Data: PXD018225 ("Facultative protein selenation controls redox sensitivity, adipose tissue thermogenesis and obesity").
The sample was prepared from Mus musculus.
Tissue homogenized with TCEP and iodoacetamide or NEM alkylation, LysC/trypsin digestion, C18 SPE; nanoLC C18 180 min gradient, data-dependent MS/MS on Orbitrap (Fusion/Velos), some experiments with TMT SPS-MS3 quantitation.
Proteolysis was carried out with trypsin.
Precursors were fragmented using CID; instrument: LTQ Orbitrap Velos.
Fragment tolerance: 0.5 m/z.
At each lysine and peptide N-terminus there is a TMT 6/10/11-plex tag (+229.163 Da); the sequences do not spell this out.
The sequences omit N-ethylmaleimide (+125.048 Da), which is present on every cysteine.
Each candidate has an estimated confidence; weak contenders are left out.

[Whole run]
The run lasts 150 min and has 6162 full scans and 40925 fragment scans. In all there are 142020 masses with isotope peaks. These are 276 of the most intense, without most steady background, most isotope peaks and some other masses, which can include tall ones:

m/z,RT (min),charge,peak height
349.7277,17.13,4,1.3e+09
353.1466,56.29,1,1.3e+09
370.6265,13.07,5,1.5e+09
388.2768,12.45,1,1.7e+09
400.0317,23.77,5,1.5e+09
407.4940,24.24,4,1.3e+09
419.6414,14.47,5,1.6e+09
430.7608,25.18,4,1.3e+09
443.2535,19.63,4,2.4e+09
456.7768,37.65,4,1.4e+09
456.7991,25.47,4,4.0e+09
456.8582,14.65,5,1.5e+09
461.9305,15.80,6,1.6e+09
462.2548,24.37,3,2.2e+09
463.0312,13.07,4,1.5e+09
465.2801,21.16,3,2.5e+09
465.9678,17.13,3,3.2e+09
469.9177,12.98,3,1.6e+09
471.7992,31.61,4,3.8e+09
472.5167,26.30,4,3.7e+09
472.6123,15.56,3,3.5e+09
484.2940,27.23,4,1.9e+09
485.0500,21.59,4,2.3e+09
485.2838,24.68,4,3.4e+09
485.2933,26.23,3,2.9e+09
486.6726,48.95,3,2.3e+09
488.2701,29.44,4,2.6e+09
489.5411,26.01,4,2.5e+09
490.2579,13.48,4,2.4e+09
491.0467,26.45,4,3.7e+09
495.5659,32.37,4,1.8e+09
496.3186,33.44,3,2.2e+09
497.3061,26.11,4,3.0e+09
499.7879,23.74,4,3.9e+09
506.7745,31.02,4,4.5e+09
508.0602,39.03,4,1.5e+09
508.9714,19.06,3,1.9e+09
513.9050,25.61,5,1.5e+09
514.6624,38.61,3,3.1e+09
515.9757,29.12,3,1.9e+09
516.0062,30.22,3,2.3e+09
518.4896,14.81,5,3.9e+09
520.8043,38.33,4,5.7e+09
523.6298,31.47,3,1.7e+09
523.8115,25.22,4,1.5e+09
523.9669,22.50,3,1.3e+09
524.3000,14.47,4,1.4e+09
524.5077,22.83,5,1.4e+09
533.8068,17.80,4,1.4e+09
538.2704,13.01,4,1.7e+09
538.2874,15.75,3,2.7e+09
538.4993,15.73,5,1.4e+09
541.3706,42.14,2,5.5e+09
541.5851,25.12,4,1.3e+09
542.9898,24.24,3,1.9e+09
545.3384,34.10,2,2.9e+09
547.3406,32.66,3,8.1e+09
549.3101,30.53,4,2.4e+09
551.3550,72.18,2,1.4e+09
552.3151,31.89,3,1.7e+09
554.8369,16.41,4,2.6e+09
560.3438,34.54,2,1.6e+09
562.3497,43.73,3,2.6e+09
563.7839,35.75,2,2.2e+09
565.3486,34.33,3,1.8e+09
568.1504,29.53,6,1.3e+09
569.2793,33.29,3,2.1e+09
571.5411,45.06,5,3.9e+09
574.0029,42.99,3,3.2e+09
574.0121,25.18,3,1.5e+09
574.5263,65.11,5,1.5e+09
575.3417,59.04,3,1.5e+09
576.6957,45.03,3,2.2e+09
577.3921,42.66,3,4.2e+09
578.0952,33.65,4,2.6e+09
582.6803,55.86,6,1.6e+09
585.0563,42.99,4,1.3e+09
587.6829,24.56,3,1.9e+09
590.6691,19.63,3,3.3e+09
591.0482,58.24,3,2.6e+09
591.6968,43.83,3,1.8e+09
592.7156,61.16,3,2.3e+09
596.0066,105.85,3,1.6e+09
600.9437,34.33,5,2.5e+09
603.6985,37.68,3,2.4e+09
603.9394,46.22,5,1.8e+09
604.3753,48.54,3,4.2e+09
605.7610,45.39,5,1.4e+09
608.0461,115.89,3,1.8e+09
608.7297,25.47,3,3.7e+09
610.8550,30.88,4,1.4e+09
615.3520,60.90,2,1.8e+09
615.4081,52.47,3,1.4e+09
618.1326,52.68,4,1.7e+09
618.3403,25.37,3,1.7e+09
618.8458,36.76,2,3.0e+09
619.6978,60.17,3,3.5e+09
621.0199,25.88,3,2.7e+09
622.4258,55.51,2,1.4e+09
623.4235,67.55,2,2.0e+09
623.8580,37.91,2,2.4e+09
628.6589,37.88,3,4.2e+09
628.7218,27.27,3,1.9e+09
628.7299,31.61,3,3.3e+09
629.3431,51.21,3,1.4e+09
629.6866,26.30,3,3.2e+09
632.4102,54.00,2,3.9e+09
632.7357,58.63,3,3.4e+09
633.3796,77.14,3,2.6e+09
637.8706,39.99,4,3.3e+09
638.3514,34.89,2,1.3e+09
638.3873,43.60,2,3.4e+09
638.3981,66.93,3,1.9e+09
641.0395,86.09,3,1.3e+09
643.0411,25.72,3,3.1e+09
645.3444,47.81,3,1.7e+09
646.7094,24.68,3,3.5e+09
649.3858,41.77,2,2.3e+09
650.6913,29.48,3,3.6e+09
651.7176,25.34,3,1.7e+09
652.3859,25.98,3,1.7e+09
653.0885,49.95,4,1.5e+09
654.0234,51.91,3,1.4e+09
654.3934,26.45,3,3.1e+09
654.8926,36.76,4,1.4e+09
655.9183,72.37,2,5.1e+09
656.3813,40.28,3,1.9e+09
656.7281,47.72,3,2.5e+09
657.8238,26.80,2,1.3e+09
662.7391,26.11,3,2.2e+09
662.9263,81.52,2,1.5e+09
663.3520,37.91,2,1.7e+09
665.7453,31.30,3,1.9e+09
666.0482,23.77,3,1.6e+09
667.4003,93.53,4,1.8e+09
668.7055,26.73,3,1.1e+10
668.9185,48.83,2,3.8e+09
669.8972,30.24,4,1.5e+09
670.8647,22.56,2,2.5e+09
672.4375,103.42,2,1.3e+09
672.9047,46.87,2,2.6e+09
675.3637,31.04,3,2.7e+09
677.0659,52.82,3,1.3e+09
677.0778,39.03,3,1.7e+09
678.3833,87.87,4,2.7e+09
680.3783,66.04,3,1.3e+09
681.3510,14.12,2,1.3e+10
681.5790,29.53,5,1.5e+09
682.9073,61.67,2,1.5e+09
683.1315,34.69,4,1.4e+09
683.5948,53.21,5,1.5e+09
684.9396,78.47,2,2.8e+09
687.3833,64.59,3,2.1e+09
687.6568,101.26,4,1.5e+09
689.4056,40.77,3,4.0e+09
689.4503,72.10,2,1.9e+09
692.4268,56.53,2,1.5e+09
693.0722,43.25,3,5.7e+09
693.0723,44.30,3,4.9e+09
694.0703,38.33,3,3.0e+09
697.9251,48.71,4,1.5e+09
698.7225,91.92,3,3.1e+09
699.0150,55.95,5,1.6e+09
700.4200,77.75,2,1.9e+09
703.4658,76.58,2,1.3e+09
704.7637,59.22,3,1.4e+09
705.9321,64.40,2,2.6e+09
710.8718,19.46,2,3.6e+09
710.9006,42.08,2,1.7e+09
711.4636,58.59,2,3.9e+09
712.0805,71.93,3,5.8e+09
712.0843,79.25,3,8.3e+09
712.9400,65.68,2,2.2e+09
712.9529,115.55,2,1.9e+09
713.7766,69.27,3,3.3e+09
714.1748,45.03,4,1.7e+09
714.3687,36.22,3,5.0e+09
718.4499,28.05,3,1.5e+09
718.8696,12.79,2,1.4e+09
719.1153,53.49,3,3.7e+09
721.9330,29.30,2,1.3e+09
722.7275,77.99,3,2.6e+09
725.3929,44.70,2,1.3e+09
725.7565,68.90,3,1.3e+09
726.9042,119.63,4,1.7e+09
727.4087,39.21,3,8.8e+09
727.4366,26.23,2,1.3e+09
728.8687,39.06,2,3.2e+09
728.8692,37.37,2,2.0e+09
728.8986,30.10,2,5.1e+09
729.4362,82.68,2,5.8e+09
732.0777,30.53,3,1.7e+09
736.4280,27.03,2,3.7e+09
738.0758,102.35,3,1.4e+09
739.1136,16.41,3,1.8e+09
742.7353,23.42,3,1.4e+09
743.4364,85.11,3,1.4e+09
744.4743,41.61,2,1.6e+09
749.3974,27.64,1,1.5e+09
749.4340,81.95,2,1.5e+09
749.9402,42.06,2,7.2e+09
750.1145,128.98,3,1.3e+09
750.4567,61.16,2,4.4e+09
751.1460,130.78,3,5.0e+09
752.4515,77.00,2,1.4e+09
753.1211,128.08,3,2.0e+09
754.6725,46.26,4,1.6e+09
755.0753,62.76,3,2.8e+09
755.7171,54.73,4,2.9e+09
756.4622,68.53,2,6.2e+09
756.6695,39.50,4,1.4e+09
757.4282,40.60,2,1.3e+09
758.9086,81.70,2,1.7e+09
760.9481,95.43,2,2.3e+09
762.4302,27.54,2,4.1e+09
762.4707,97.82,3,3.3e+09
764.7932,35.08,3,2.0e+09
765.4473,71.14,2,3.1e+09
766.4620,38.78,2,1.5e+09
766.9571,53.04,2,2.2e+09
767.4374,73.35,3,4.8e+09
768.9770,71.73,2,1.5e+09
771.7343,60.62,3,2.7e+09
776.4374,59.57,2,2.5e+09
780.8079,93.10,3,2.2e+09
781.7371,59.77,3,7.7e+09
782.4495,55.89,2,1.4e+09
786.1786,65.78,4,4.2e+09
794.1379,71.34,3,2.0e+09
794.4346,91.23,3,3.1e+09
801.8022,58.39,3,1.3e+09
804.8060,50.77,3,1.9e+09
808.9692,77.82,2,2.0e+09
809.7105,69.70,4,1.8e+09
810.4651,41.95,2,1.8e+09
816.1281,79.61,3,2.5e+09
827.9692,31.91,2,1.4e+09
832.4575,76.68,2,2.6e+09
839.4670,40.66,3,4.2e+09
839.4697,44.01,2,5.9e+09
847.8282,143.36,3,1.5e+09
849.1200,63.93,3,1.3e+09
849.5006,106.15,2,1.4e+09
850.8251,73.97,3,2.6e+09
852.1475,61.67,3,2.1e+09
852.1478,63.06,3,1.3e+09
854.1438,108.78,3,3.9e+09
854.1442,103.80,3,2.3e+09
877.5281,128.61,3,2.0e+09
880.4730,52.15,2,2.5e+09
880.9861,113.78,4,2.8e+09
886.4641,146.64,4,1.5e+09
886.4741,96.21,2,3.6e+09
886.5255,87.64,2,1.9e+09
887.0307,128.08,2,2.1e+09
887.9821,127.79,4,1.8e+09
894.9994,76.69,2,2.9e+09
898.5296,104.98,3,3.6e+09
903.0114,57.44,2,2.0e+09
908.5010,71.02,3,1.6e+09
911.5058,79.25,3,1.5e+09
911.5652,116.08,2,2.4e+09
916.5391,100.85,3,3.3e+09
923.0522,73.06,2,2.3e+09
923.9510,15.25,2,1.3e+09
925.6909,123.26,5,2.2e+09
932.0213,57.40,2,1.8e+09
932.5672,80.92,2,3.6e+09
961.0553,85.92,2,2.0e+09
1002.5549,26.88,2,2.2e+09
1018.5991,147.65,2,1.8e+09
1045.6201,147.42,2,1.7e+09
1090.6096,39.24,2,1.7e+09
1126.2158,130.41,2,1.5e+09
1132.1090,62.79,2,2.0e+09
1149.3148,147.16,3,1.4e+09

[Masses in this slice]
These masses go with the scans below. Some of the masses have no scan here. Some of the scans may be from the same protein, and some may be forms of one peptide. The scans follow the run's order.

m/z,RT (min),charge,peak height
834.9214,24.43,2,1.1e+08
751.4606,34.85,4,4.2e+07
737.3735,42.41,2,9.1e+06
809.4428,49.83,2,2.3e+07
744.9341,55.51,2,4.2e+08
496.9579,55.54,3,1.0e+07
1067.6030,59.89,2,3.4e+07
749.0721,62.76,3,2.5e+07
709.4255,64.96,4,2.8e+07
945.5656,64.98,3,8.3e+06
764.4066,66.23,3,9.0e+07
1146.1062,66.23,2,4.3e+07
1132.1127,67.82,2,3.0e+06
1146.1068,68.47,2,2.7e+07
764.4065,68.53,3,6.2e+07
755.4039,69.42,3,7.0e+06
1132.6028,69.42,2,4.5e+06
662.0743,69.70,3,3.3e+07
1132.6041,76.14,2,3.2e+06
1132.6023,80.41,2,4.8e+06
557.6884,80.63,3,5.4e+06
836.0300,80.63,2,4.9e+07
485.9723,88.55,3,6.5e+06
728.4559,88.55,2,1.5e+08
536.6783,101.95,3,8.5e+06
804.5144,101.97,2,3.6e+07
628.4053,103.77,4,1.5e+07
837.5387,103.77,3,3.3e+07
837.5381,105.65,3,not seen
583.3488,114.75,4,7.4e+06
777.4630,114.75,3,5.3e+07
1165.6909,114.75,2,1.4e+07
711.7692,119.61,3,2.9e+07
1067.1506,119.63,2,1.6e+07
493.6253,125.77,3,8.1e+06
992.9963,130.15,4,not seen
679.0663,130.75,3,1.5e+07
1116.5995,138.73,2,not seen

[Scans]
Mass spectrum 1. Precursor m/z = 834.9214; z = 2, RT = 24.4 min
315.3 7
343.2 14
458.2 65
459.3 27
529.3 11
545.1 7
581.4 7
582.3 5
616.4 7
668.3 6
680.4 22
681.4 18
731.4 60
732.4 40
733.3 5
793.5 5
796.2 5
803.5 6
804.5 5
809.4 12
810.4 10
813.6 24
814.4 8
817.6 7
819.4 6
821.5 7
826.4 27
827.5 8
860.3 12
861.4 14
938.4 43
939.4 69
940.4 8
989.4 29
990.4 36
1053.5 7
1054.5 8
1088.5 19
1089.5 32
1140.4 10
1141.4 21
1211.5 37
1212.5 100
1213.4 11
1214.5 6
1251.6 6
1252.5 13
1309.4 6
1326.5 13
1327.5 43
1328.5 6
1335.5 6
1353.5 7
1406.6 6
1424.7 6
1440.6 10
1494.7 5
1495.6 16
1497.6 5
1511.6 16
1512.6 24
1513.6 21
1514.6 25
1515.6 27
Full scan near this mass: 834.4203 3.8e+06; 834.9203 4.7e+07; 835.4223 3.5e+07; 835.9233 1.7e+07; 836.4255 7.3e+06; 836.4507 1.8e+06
Peptide: LDASDEEVYTAAR, 0.99
Source protein: Mitochondrial potassium channel ATP-binding subunit (Abcb8, Q9CXJ4)
Assigned peaks: 315.3 a1, 343.2 b1, 458.2 b2, 459.3 b2 isotope, 529.3 b3, 581.4 y5, 616.4 b4, 680.4 y6, 731.4 b5, 809.4 y7, 860.3 b6, 938.4 y8, 989.4 b7, 1053.5 y9, 1088.5 b8, 1140.4 y10, 1211.5 y11, 1251.6 b9, 1309.4 y12-NH3, 1326.5 y12, 1406.6 b11-NH3, 1494.7 b12

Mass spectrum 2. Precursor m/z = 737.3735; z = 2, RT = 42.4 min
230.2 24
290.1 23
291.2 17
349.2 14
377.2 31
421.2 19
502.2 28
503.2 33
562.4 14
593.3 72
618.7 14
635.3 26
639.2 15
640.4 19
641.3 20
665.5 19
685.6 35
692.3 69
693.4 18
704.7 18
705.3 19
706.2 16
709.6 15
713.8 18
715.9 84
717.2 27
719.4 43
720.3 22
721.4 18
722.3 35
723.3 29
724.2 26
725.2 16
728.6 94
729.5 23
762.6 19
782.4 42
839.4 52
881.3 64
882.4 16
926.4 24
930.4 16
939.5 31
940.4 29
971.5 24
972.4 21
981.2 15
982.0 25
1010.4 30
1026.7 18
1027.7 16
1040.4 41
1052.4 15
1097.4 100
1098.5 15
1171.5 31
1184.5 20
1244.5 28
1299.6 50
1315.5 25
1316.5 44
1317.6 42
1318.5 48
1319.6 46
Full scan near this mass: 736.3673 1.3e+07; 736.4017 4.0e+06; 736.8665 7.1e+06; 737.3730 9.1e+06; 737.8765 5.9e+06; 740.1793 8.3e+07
Peptide: FSEVFSNMQR, 0.99
Source protein: E3 ubiquitin-protein ligase RNF213 (Rnf213, E9Q555)
Assigned peaks: 349.2 a1, 377.2 b1, 593.3 b3, 635.3 y5, 692.3 b4, 693.4 b4 isotope, 728.6 parent-H2O++, 782.4 y6, 839.4 b5, 881.3 y7, 882.4 y7 isotope, 926.4 b6, 1010.4 y8, 1040.4 b7, 1097.4 y9, 1098.5 y9 isotope, 1171.5 b8, 1299.6 b9

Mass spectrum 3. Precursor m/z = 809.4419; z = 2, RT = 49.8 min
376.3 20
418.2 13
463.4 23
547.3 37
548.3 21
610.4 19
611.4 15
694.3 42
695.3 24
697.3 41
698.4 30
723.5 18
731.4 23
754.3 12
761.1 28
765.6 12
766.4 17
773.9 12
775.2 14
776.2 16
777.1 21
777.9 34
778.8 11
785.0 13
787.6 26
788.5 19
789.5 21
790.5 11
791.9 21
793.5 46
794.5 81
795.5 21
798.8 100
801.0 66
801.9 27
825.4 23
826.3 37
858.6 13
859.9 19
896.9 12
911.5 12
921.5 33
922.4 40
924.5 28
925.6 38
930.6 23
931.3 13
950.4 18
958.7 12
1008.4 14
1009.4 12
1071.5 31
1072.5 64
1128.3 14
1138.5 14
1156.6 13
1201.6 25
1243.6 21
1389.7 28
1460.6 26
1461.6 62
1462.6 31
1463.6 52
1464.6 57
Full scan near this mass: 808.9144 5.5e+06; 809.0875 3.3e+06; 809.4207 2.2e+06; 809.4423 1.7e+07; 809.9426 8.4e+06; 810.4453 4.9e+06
Peptide: GMEFVQSFSK, 0.99
Source protein: E3 ubiquitin-protein ligase RNF213 (Rnf213, E9Q555)
Assigned peaks: 376.3 y1, 418.2 b2, 463.4 y2, 547.3 b3, 610.4 y3, 694.3 b4, 695.3 b4 isotope, 697.3 y4, 793.5 b5, 825.4 y5, 921.5 b6, 924.5 y6, 1008.4 b7, 1071.5 y7, 1138.5 b8-NH3

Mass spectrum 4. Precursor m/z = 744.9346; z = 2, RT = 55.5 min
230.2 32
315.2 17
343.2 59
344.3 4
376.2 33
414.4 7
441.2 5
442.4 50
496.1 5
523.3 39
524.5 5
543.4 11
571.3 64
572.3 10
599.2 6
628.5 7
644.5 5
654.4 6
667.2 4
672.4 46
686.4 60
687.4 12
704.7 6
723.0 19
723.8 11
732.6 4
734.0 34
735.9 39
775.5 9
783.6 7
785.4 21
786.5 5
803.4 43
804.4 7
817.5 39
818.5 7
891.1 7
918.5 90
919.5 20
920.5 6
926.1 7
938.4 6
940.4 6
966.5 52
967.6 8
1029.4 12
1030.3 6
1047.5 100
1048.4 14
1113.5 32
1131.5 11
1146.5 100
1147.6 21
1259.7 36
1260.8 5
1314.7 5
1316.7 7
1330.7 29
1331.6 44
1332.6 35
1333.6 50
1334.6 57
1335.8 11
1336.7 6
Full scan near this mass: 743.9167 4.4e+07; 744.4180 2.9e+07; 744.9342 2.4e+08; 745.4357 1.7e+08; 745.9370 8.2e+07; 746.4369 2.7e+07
Peptide: LVETMYFK, 0.99
Source protein: Transmembrane protein 135 (Tmem135, Q9CYV5)
Assigned peaks: 315.2 a1, 343.2 b1, 376.2 y1, 414.4 a2, 442.4 b2, 523.3 y2, 543.4 a3, 571.3 b3, 572.3 b3 isotope, 654.4 b4-H2O, 672.4 b4, 686.4 y3, 687.4 y3 isotope, 735.9 parent-H2O++, 775.5 a5, 785.4 b5-H2O, 786.5 b5-H2O isotope, 803.4 b5, 804.4 b5 isotope, 817.5 y4, 818.5 y4 isotope, 918.5 y5, 919.5 y5 isotope, 938.4 a6, 966.5 b6, 967.6 b6 isotope, 1029.4 y6-H2O, 1030.3 y6-H2O isotope, 1047.5 y6, 1048.4 y6 isotope, 1113.5 b7, 1146.5 y7, 1147.6 y7 isotope

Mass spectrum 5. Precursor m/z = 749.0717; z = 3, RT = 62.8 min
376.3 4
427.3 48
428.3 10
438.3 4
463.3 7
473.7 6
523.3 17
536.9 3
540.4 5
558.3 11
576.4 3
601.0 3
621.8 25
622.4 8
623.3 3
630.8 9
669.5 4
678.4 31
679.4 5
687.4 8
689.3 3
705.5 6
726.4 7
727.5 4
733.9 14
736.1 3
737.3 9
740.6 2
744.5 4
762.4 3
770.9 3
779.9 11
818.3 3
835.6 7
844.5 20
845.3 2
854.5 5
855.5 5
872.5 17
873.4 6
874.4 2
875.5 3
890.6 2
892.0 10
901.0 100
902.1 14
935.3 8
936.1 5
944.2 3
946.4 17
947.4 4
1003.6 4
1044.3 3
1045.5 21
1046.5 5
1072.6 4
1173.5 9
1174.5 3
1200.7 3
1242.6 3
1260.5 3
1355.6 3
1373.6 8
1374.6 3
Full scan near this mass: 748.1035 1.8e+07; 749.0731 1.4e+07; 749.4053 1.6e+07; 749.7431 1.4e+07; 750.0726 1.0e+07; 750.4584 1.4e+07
Peptide: unknown

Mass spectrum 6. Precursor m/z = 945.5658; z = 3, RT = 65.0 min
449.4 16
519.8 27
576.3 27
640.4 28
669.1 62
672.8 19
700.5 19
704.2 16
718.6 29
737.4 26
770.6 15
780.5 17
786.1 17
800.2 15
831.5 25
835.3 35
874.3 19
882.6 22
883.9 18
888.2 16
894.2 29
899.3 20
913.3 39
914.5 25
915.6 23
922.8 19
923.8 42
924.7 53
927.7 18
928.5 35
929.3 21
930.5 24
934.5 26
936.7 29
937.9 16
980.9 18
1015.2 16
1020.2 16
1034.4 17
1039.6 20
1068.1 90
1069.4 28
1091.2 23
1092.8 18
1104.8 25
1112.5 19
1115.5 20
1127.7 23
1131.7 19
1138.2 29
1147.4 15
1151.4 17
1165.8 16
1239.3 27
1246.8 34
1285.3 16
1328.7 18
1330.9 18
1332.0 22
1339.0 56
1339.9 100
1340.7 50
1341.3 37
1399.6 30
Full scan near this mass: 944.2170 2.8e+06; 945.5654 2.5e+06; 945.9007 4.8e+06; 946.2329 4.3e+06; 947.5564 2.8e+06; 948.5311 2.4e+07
Peptide: LKPQLLQGVYAMGFNRPSK, 0.99
Source protein: ATP-dependent RNA helicase DDX19A (Ddx19a, Q61655)
Assigned peaks: 576.3 b6++, 640.4 b7++, 669.1 b8++, 700.5 b2 or y10++, 718.6 b9++, 780.5 b3-NH3, 800.2 b10++, 835.3 b11++, 899.3 y14++, 1068.1 y17++, 1138.2 b16++, 1165.8 y8, 1246.8 y18++, 1399.6 y10

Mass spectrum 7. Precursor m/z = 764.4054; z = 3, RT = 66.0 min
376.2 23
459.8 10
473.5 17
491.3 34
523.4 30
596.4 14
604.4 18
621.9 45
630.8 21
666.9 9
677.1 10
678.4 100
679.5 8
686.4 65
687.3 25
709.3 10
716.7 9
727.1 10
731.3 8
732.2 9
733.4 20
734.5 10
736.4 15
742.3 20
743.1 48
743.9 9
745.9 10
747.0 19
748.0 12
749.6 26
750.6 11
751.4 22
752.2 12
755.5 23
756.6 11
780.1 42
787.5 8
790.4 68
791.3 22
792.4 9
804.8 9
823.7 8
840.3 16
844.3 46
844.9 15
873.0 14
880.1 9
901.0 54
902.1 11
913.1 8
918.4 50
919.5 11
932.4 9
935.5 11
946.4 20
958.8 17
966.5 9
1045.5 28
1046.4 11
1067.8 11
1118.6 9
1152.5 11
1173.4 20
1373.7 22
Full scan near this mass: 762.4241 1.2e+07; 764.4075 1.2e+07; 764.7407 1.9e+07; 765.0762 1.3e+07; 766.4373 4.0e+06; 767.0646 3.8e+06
Peptide: QAEMEGAVQSIQGELS(+27.99)K, 0.90
Source protein: Caveolae-associated protein 1 (Cavin1, O54724)
Assigned peaks: 376.2 y1, 459.8 y6++, 491.3 y2, 523.4 b8++, 604.4 y3, 621.9 b10-H2O++, 630.8 b10++, 678.4 b11-H2O++, 709.3 y11++, 733.4 y4, 734.5 y4 isotope, 751.4 b12++, 780.1 b13++, 790.4 y5, 791.3 y5 isotope, 844.3 b14++, 901.0 b15++, 918.4 y6, 919.5 y6 isotope, 932.4 y15++, 946.4 b7, 1045.5 b8, 1046.4 b8 isotope, 1118.6 y8, 1373.7 b11

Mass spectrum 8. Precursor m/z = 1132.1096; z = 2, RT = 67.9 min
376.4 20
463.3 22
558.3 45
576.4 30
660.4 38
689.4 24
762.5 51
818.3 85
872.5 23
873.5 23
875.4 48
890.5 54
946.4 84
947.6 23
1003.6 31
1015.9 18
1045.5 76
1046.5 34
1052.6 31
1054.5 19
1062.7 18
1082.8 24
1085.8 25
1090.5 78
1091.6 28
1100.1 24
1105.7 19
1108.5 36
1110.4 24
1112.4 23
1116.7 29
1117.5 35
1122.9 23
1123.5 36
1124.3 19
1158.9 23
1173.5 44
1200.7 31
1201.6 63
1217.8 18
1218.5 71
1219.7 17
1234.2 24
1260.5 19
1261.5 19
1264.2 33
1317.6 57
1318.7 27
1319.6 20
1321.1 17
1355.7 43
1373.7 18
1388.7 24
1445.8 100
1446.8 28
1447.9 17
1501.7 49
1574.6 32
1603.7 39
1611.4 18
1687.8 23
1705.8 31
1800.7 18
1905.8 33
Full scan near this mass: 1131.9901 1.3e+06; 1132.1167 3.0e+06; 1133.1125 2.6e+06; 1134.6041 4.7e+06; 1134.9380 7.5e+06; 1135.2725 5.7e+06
Compared with scan 7, the neutral mass is about 27.99 Da lighter. The peaks in common include scan 7's b7, b8, b11 and y1. Moved by the same mass: scan 7's y2 to 463.3, y3 to 576.4, y5 to 762.5, y6 to 890.5, y8 to 1090.5.
Peptide: QAEMEGAVQSIQGELSK, 0.99
Source protein: Caveolae-associated protein 1 (Cavin1, O54724)
Assigned peaks: 376.4 y1, 463.3 y2, 558.3 b3, 576.4 y3, 689.4 b4, 762.5 y5, 818.3 b5, 872.5 y6-H2O, 873.5 y6-NH3, 875.4 b6, 890.5 y6, 946.4 b7, 947.6 b7 isotope, 1003.6 y7, 1045.5 b8, 1046.5 b8 isotope, 1090.5 y8, 1091.6 y8 isotope, 1123.5 parent-H2O++, 1173.5 b9, 1218.5 y9, 1219.7 y9 isotope, 1260.5 b10, 1261.5 b10 isotope, 1317.6 y10, 1318.7 y10 isotope, 1355.7 b11-H2O, 1373.7 b11, 1388.7 y11, 1445.8 y12, 1446.8 y12 isotope, 1501.7 b12, 1687.8 b14, 1705.8 y14, 1905.8 y16

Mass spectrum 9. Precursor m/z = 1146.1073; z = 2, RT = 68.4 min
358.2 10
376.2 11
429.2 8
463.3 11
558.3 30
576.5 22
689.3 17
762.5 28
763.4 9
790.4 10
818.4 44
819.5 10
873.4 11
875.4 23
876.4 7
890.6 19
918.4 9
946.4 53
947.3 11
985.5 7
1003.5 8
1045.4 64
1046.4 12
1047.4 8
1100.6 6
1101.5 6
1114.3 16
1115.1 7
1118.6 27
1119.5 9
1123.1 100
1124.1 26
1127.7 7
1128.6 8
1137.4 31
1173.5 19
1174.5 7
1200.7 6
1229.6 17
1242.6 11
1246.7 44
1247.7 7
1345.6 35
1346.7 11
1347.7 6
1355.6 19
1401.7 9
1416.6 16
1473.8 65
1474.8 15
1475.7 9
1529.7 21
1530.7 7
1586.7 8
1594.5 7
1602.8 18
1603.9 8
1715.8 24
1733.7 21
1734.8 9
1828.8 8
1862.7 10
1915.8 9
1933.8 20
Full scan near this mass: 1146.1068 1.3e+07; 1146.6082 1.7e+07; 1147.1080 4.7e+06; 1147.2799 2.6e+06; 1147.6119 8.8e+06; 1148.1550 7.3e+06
The same neutral mass as scan 7, at another charge, but 2 min later. A modification may sit on another residue here, which would move the fragments between the two sites. The peaks in common include scan 7's b7, b8, y1 and y8.
Peptide: QAEMEGAVQS(+27.99)IQGELSK, 0.90
Source protein: Caveolae-associated protein 1 (Cavin1, O54724)
Assigned peaks: 358.2 b1, 376.2 y1, 429.2 b2, 463.3 y2, 558.3 b3, 576.5 y3, 689.3 b4, 762.5 y5, 763.4 y5 isotope, 790.4 a5, 818.4 b5, 819.5 b5 isotope, 873.4 y6-NH3, 875.4 b6, 876.4 b6 isotope, 890.6 y6, 918.4 a7, 946.4 b7, 947.3 b7 isotope, 985.5 y7-H2O, 1003.5 y7, 1045.4 b8, 1046.4 b8 isotope, 1100.6 y8-H2O, 1101.5 y8-NH3, 1118.6 y8, 1119.5 y8 isotope, 1137.4 parent-H2O++, 1173.5 b9, 1174.5 b9 isotope, 1229.6 y9-NH3, 1246.7 y9, 1247.7 y9 isotope, 1345.6 y10, 1346.7 y10 isotope, 1401.7 b11, 1416.6 y11, 1473.8 y12, 1474.8 y12 isotope, 1529.7 b12, 1530.7 b12 isotope, 1586.7 b13, 1602.8 y13, 1603.9 y13 isotope, 1715.8 b14, 1733.7 y14, 1734.8 y14 isotope, 1828.8 b15

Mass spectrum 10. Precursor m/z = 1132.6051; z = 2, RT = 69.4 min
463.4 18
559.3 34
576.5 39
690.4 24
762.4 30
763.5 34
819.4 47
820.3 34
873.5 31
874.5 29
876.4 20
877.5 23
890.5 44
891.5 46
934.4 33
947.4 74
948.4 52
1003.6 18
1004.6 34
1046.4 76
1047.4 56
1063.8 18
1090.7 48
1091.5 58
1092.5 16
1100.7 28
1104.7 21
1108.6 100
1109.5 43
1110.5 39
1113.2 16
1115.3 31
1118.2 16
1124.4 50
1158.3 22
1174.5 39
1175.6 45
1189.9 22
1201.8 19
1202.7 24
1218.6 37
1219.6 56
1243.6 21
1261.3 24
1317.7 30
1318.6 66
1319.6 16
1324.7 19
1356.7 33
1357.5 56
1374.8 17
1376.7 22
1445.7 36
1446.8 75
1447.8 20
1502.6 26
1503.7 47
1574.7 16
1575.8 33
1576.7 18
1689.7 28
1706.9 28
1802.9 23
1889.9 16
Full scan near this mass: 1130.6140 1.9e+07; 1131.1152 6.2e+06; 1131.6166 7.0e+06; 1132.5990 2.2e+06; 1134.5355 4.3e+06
Relative to scan 8, the neutral mass is about 0.99 Da heavier. Recurring here: scan 8's y3, y5, y6, y7, y8, y9, y10 and y12.
Peptide: Q(+0.98)AEMEGAVQSIQGELSK, 0.95
Source protein: Caveolae-associated protein 1 (Cavin1, O54724)
Assigned peaks: 463.4 y2, 559.3 b3, 576.5 y3, 690.4 b4, 762.4 y5, 819.4 b5, 876.4 b6, 890.5 y6, 947.4 b7, 948.4 b7 isotope, 1003.6 y7, 1046.4 b8, 1047.4 b8 isotope, 1090.7 y8, 1174.5 b9, 1218.6 y9, 1243.6 b10-H2O, 1317.7 y10, 1356.7 b11-H2O, 1374.8 b11, 1445.7 y12, 1502.6 b12

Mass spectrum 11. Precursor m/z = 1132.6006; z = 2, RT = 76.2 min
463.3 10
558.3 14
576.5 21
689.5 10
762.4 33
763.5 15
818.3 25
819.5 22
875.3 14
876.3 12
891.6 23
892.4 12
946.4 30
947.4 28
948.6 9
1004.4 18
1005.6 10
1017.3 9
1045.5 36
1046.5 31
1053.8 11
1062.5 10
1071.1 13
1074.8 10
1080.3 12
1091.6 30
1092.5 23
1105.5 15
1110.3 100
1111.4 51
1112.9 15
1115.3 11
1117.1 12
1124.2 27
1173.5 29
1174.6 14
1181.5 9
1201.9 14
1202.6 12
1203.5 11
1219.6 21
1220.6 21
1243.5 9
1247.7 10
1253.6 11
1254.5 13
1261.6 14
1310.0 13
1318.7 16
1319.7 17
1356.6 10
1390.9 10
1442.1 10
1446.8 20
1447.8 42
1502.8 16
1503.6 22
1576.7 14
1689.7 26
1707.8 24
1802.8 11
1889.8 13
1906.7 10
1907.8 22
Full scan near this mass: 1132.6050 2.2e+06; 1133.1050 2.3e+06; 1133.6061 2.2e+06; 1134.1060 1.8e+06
The same precursor as scan 10, but 7 min later. A modification may sit on another residue here, which would move the fragments between the two sites. The peaks in common include scan 10's b12, y2, y3 and y5.
Peptide: QAEMEGAVQSIQ(+0.98)GELSK, 0.99
Source protein: Caveolae-associated protein 1 (Cavin1, O54724)
Assigned peaks: 463.3 y2, 558.3 b3 or y3-H2O, 576.5 y3, 762.4 y5, 763.5 y5 isotope, 818.3 b5, 875.3 b6, 891.6 y6, 892.4 y6 isotope, 946.4 b7, 1004.4 y7, 1045.5 b8, 1046.5 b8 isotope, 1091.6 y8, 1092.5 y8 isotope, 1173.5 b9, 1174.6 b9 isotope, 1202.6 y9-NH3, 1203.5 y9-NH3 isotope, 1219.6 y9, 1243.5 b10-NH3, 1318.7 y10, 1356.6 b11-NH3, 1446.8 y12, 1502.8 b12

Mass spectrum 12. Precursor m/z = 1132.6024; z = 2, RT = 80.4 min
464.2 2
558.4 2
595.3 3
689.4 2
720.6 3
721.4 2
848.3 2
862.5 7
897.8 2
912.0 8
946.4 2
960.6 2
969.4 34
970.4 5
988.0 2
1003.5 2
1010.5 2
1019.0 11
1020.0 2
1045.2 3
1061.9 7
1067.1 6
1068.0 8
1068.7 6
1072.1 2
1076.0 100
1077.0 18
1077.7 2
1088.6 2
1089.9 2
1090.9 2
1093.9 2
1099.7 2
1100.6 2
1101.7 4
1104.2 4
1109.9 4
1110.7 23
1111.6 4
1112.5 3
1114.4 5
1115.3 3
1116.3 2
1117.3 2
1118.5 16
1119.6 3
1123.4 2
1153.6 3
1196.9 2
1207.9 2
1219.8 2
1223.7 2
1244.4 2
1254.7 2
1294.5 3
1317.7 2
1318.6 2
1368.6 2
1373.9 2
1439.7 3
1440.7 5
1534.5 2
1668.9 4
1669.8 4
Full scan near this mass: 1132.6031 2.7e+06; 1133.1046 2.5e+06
Peptide: QAEMEGAVQ(+0.98)SIQGELSK, 0.60
Source protein: Caveolae-associated protein 1 (Cavin1, O54724), if the peptide is right
Assigned peaks: 1003.5 y7, 1219.8 y9

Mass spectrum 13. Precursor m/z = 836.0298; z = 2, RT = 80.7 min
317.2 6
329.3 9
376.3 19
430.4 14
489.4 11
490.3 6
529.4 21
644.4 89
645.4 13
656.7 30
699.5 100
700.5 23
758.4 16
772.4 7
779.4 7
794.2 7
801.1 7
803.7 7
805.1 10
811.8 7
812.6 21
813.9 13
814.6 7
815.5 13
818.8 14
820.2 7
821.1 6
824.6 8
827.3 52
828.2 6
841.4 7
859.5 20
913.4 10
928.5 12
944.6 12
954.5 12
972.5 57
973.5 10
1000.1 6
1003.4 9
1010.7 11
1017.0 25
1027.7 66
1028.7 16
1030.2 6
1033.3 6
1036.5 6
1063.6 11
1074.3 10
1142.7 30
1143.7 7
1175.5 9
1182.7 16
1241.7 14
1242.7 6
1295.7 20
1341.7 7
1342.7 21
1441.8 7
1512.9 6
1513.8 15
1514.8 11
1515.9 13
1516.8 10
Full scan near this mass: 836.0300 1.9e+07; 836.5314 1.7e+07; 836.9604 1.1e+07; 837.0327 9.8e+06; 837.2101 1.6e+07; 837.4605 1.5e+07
Peptide: SLVDNTLPLLK, 0.99
Source protein: E3 ubiquitin-protein ligase RNF213 (Rnf213, E9Q555)
Assigned peaks: 317.2 b1, 376.3 y1, 430.4 b2, 489.4 y2, 529.4 b3, 644.4 b4, 645.4 b4 isotope, 699.5 y4, 700.5 y4 isotope, 758.4 b5, 812.6 y5, 827.3 parent-H2O++, 841.4 b6-H2O, 859.5 b6, 944.6 a7, 954.5 b7-H2O, 972.5 b7, 973.5 b7 isotope, 1010.7 y7-NH3, 1027.7 y7, 1028.7 y7 isotope, 1142.7 y8, 1143.7 y8 isotope, 1182.7 b9, 1241.7 y9, 1242.7 y9 isotope, 1295.7 b10

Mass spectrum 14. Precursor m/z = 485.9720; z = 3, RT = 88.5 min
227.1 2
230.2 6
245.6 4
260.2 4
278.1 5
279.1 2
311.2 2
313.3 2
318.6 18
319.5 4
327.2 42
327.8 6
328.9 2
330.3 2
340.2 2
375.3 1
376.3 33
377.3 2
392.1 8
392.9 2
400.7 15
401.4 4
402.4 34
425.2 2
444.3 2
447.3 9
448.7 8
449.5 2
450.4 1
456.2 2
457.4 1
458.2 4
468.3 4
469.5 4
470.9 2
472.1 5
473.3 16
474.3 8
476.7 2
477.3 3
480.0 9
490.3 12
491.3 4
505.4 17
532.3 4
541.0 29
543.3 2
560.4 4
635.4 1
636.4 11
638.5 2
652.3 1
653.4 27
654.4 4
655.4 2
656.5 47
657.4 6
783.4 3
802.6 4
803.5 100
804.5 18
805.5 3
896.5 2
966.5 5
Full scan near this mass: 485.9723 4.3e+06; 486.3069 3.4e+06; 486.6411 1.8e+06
Peptide: LLSLFYNK, 0.99
Source protein: Transmembrane protein 135 (Tmem135, Q9CYV5)
Assigned peaks: 245.6 y2++, 327.2 y3++, 376.3 y1, 377.3 y1 isotope, 400.7 y4++, 402.4 b5++, 473.3 y2-NH3, 480.0 parent-H2O+++, 490.3 y2, 491.3 y2 isotope, 541.0 b7++, 543.3 b3, 636.4 y3-NH3, 653.4 y3, 654.4 y3 isotope, 656.5 b4, 657.4 b4 isotope, 783.4 y4-NH3, 803.5 b5, 804.5 b5 isotope, 966.5 b6

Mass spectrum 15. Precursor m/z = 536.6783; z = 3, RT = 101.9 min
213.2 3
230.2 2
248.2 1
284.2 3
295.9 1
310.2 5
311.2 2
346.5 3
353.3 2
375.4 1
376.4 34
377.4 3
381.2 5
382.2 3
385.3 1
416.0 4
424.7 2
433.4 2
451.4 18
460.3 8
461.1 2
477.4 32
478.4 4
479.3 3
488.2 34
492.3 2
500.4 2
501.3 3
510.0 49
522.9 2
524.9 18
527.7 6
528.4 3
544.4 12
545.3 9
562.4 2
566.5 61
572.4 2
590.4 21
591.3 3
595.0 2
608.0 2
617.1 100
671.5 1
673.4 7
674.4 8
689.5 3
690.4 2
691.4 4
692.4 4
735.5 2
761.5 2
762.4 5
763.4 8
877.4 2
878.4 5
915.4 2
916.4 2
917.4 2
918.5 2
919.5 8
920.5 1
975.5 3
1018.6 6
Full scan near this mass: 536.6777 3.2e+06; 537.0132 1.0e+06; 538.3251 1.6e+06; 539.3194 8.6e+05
Peptide: FGTLLSAVITK, 0.99
Source protein: E3 ubiquitin-protein ligase RNF213 (Rnf213, E9Q555)
Assigned peaks: 376.4 y1, 451.4 b7-H2O++, 477.4 y2, 478.4 y2 isotope, 510.0 b8++, 566.5 b9++, 572.4 y3-H2O, 590.4 y3, 591.3 y3 isotope, 617.1 b10++, 689.5 y4, 690.4 y4 isotope, 761.5 b5, 919.5 b7, 920.5 b7 isotope, 1018.6 b8

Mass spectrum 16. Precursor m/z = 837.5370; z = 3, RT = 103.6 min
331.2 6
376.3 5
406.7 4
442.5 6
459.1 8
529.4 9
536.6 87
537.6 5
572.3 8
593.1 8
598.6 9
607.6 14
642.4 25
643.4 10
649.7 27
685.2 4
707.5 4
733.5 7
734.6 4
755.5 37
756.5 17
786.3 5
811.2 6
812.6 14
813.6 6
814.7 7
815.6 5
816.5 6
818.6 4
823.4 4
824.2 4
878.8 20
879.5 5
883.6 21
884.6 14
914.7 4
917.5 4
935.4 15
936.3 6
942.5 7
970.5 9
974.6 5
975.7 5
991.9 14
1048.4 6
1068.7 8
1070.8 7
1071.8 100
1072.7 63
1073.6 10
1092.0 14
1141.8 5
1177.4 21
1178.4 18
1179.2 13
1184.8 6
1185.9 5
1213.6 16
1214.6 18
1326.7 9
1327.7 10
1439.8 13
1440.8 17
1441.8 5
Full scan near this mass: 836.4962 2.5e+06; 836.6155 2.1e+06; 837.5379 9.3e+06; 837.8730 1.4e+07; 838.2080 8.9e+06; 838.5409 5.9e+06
Peptide: VSILIGASQDLIPQLKK, 0.99
Source protein: Catechol O-methyltransferase (Comt, O88587)
Assigned peaks: 376.3 y1, 529.4 b3, 536.6 y5++, 593.1 y6++, 607.6 b10++, 642.4 b4, 643.4 b4 isotope, 649.7 y7++, 733.5 y2, 734.6 y2 isotope, 755.5 b5, 756.5 b5 isotope, 812.6 b6, 813.6 b6 isotope, 814.7 y10++, 878.8 y12++, 883.6 b7, 884.6 b7 isotope, 935.4 y13++, 970.5 b8, 974.6 y4, 991.9 y14++, 1048.4 y15++, 1068.7 b16++, 1071.8 y5, 1072.7 y5 isotope, 1092.0 y16++, 1184.8 y6, 1185.9 y6 isotope, 1213.6 b10, 1326.7 b11, 1439.8 b12

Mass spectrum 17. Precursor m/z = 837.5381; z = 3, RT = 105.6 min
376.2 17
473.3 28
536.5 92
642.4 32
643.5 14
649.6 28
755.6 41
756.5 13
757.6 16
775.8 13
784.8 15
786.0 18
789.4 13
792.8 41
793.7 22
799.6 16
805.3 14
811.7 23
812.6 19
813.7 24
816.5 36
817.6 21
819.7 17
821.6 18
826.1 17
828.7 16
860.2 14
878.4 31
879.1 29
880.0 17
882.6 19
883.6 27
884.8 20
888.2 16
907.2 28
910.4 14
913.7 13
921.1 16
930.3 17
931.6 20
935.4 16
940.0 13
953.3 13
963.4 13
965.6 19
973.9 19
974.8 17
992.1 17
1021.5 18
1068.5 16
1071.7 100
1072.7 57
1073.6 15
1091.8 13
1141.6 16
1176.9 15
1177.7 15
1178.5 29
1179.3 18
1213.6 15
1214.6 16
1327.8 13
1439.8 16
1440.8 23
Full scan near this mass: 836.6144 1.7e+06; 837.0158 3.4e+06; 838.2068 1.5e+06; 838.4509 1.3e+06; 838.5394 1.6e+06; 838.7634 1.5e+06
The same precursor as scan 16, but 2 min later. Recurring here: scan 16's y1, y5, y5++, y7++, y12++, y13++, y14++ and y16++.
Peptide: VSILIGASQDLIPQLKK, 0.99
Source protein: Catechol O-methyltransferase (Comt, O88587)
Assigned peaks: 376.2 y1, 536.5 y5++, 642.4 b4, 643.5 b4 isotope, 649.6 y7++, 755.6 b5, 756.5 b5 isotope, 878.4 y12++, 883.6 b7, 935.4 y13++, 992.1 y14++, 1068.5 b16++, 1071.7 y5, 1072.7 y5 isotope, 1091.8 y16++, 1439.8 b12

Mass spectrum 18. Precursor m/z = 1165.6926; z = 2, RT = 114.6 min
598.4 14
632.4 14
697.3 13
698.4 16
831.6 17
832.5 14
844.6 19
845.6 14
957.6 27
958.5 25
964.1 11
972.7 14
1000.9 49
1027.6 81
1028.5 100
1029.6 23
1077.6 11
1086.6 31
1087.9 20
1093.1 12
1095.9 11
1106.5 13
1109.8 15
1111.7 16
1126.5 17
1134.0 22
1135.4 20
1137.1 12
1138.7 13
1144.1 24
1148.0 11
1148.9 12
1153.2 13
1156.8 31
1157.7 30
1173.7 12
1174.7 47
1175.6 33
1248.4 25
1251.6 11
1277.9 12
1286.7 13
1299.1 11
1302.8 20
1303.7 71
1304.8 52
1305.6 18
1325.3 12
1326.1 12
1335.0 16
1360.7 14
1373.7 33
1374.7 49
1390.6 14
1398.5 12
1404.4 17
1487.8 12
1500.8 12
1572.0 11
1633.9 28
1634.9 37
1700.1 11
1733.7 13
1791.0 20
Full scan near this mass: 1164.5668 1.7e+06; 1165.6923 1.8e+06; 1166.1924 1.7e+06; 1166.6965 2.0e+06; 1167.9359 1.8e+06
Peptide: TPLGVFLAQFPVAQQQK, 0.99
Source protein: E3 ubiquitin-protein ligase RNF213 (Rnf213, E9Q555)
Assigned peaks: 598.4 b4, 632.4 y3, 697.3 b5, 831.6 y5, 844.6 b6, 957.6 b7, 1000.9 y16++, 1027.6 y7, 1028.5 b8, 1029.6 b8 isotope, 1138.7 b9-H2O, 1174.7 y8, 1175.6 y8 isotope, 1286.7 b10-NH3, 1302.8 y9, 1303.7 b10, 1304.8 b10 isotope, 1373.7 y10, 1633.9 y12

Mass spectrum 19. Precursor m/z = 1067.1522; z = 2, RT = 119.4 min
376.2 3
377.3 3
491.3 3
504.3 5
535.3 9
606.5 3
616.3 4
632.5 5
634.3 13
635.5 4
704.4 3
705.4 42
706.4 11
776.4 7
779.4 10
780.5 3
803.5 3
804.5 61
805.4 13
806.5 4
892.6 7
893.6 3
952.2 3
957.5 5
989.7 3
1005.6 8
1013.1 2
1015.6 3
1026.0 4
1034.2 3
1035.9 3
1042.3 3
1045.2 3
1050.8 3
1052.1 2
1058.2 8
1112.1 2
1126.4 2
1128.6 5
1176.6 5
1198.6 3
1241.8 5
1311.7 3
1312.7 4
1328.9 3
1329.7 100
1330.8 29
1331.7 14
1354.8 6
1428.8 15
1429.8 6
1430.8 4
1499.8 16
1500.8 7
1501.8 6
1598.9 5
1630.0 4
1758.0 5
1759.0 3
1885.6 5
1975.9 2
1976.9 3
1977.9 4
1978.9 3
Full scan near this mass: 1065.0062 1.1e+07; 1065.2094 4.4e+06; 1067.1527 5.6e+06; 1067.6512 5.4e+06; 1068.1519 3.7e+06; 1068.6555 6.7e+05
Peptide: FGTVAVPNILLFQGAK, 0.99
Source protein: Thioredoxin domain-containing protein 15 (Txndc15, Q6P6J9)
Assigned peaks: 376.2 y1, 504.3 y3, 535.3 b3, 606.5 a4, 616.3 b4-H2O, 632.5 y4, 634.3 b4, 635.5 b4 isotope, 705.4 b5, 706.4 b5 isotope, 776.4 a6, 779.4 y5, 780.5 y5 isotope, 804.5 b6, 805.4 b6 isotope, 892.6 y6, 893.6 y6 isotope, 1005.6 y7, 1015.6 b8, 1058.2 parent-H2O++, 1128.6 b9, 1241.8 b10, 1312.7 y10-NH3, 1329.7 y10, 1330.8 y10 isotope, 1354.8 b11, 1428.8 y11, 1429.8 y11 isotope, 1499.8 y12, 1500.8 y12 isotope, 1501.8 b12, 1598.9 y13, 1630.0 b13, 1758.0 b15, 1759.0 b15 isotope

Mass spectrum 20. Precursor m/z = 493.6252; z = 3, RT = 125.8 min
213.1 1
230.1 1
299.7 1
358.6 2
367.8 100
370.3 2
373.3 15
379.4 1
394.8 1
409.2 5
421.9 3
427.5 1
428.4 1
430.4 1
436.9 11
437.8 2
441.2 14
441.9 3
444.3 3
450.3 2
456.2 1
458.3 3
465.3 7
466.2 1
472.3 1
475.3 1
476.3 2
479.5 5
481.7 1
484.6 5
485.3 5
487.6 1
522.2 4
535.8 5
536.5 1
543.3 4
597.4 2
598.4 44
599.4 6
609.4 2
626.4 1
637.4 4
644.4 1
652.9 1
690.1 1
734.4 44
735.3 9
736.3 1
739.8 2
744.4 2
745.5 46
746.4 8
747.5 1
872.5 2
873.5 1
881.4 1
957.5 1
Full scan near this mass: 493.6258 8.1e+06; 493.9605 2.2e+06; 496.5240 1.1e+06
Peptide: LAALFPDLFSR, 0.99
Source protein: Multiple inositol polyphosphate phosphatase 1 (Minpp1, Q9Z2L6)
Assigned peaks: 367.8 y6++, 373.3 b5++, 409.2 y3, 421.9 b6++, 441.2 y7++, 479.5 b7++, 485.3 b3, 522.2 y4, 535.8 b8++, 598.4 b4, 599.4 b4 isotope, 609.4 b9++, 637.4 y5, 734.4 y6, 735.3 y6 isotope, 745.5 b5, 746.4 b5 isotope

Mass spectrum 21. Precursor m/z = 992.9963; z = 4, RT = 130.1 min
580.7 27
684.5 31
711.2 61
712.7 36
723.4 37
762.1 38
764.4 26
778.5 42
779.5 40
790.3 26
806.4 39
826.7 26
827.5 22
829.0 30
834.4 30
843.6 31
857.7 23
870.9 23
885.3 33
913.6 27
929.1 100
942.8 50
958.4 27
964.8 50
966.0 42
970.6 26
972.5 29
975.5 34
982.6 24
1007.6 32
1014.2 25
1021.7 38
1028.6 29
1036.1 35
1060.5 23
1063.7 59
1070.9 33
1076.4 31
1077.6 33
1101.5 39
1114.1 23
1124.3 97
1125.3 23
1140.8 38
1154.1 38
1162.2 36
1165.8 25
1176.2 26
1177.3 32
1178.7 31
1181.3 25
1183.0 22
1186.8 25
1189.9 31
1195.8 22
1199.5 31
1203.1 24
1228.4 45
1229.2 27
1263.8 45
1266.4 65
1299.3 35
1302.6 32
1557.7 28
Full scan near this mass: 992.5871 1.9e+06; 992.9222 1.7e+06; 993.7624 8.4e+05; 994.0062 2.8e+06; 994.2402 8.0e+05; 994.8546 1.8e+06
Peptide: IQDLTGLDVSTAEELQVANYGVGGQYEPHFDFAR, 0.90
Source protein: Prolyl 4-hydroxylase subunit alpha-1 (P4ha1, Q60715)
Assigned peaks: 762.1 y13++, 790.3 y14++, 857.7 b6, 929.1 y16++ or y25+++, 964.8 y17++, 970.6 b7, 1014.2 y18++, 1021.7 b17++, 1114.1 b19++, 1181.3 y9, 1186.8 b20-H2O++, 1195.8 b20++, 1199.5 y21++, 1263.8 y22++, 1299.3 y23++, 1302.6 b23++

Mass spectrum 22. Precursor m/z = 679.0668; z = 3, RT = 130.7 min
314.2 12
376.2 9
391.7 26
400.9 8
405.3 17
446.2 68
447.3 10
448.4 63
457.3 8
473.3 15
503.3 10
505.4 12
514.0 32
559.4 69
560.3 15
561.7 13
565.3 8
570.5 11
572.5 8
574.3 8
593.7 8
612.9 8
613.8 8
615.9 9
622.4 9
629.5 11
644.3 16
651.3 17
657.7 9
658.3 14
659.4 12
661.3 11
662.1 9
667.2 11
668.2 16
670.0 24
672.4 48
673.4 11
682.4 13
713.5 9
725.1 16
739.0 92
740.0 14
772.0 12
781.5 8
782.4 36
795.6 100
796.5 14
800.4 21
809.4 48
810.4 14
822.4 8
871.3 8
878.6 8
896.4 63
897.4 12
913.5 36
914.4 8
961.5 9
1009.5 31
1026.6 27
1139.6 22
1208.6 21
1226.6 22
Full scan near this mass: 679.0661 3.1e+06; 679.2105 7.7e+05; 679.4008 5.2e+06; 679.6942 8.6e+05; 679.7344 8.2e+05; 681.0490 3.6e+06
Peptide: GESPLSLLLSHLLPSSR, 0.99
Source protein: Anion exchange protein (Slc4a7, J9RV59)
Assigned peaks: 405.3 y7++, 446.2 y4, 447.3 y4 isotope, 457.3 b7++, 503.3 b3, 505.4 y9++, 514.0 b8++, 559.4 y5, 560.3 y5 isotope, 570.5 b9++, 613.8 b10++, 672.4 y6, 673.4 y6 isotope, 682.4 b11++, 713.5 b5, 739.0 b12++, 782.4 b6-H2O, 795.6 b13++, 800.4 b6, 809.4 y7, 896.4 y8, 897.4 y8 isotope, 913.5 b7, 914.4 b7 isotope, 1009.5 y9, 1026.6 b8, 1139.6 b9, 1226.6 b10

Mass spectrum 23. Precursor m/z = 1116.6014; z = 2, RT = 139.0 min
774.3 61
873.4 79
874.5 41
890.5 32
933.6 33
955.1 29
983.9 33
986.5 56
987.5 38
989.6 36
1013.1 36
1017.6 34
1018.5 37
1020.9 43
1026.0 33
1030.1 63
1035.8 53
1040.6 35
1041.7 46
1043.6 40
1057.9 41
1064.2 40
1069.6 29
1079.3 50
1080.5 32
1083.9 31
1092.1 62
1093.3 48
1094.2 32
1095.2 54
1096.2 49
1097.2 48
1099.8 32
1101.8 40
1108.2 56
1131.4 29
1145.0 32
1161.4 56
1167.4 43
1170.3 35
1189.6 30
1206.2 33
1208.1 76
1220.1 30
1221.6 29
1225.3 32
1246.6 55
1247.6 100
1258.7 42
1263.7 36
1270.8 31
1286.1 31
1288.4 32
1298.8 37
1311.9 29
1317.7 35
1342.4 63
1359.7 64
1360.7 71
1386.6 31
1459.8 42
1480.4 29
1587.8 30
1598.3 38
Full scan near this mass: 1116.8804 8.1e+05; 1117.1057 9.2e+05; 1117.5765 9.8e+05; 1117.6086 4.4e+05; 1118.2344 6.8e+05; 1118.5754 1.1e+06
Peptide: SCTQVIGSLVSLSMLSPR, 0.90
Source protein: Mitochondrial potassium channel ATP-binding subunit (Abcb8, Q9CXJ4)
Assigned peaks: 774.3 b4, 873.4 b5, 874.5 b5 isotope, 890.5 y8, 986.5 b6, 987.5 b6 isotope, 989.6 y9, 1043.6 b7, 1189.6 y11, 1246.6 y12, 1359.7 y13

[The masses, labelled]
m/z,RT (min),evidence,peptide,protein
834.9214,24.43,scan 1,LDASDEEVYTAAR,Abcb8
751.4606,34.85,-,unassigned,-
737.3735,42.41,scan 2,FSEVFSNMQR,Rnf213
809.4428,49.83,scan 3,GMEFVQSFSK,Rnf213
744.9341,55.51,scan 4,LVETMYFK,Tmem135
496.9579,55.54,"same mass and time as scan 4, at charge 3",LVETMYFK,Tmem135
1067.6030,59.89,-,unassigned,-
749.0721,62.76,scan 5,unassigned,-
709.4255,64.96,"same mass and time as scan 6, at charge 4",LKPQLLQGVYAMGFNRPSK,Ddx19a
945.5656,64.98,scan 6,LKPQLLQGVYAMGFNRPSK,Ddx19a
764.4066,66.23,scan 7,QAEMEGAVQSIQGELS(+27.99)K,Cavin1
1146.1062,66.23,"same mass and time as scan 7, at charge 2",QAEMEGAVQSIQGELS(+27.99)K,Cavin1
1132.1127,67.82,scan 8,QAEMEGAVQSIQGELSK,Cavin1
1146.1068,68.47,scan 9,QAEMEGAVQS(+27.99)IQGELSK,Cavin1
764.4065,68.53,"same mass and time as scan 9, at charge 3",QAEMEGAVQS(+27.99)IQGELSK,Cavin1
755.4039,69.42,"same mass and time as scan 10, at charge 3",Q(+0.98)AEMEGAVQSIQGELSK,Cavin1
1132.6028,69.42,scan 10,Q(+0.98)AEMEGAVQSIQGELSK,Cavin1
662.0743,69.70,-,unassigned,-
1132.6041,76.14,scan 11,QAEMEGAVQSIQ(+0.98)GELSK,Cavin1
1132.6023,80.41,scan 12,QAEMEGAVQ(+0.98)SIQGELSK (uncertain),"Cavin1, if the peptide is right"
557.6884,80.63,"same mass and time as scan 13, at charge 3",SLVDNTLPLLK,Rnf213
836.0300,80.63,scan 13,SLVDNTLPLLK,Rnf213
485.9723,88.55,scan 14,LLSLFYNK,Tmem135
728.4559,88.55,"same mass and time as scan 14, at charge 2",LLSLFYNK,Tmem135
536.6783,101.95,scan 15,FGTLLSAVITK,Rnf213
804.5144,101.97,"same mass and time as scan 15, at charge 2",FGTLLSAVITK,Rnf213
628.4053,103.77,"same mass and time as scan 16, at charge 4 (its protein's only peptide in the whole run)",VSILIGASQDLIPQLKK,Comt (rests on one peptide)
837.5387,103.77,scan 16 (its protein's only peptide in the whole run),VSILIGASQDLIPQLKK,Comt (rests on one peptide)
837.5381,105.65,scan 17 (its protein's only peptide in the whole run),VSILIGASQDLIPQLKK,Comt (rests on one peptide)
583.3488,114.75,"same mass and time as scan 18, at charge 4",TPLGVFLAQFPVAQQQK,Rnf213
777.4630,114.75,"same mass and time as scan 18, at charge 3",TPLGVFLAQFPVAQQQK,Rnf213
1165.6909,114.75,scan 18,TPLGVFLAQFPVAQQQK,Rnf213
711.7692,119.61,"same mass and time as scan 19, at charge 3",FGTVAVPNILLFQGAK,Txndc15
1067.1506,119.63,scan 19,FGTVAVPNILLFQGAK,Txndc15
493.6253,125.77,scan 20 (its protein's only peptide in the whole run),LAALFPDLFSR,Minpp1 (rests on one peptide)
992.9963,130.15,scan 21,IQDLTGLDVSTAEELQVANYGVGGQYEPHFDFAR,P4ha1
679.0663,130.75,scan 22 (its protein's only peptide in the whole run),GESPLSLLLSHLLPSSR,Slc4a7 (rests on one peptide)
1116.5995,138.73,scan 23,SCTQVIGSLVSLSMLSPR,Abcb8

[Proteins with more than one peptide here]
- Scans 1 and 23: 2 peptides of Mitochondrial potassium channel ATP-binding subunit (Abcb8, Q9CXJ4). These scans cover residues 258-275 and 556-568 of its 717 residues.
- Scans 2, 3, 13, 15 and 18: 5 peptides of E3 ubiquitin-protein ligase RNF213 (Rnf213, E9Q555). These scans cover residues 998-1008, 1573-1582, 3692-3708, 4237-4246 and 4367-4377 of its 5148 residues.
- Scans 4 and 14: 2 peptides of Transmembrane protein 135 (Tmem135, Q9CYV5). These scans cover residues 288-295 and 357-364 of its 458 residues.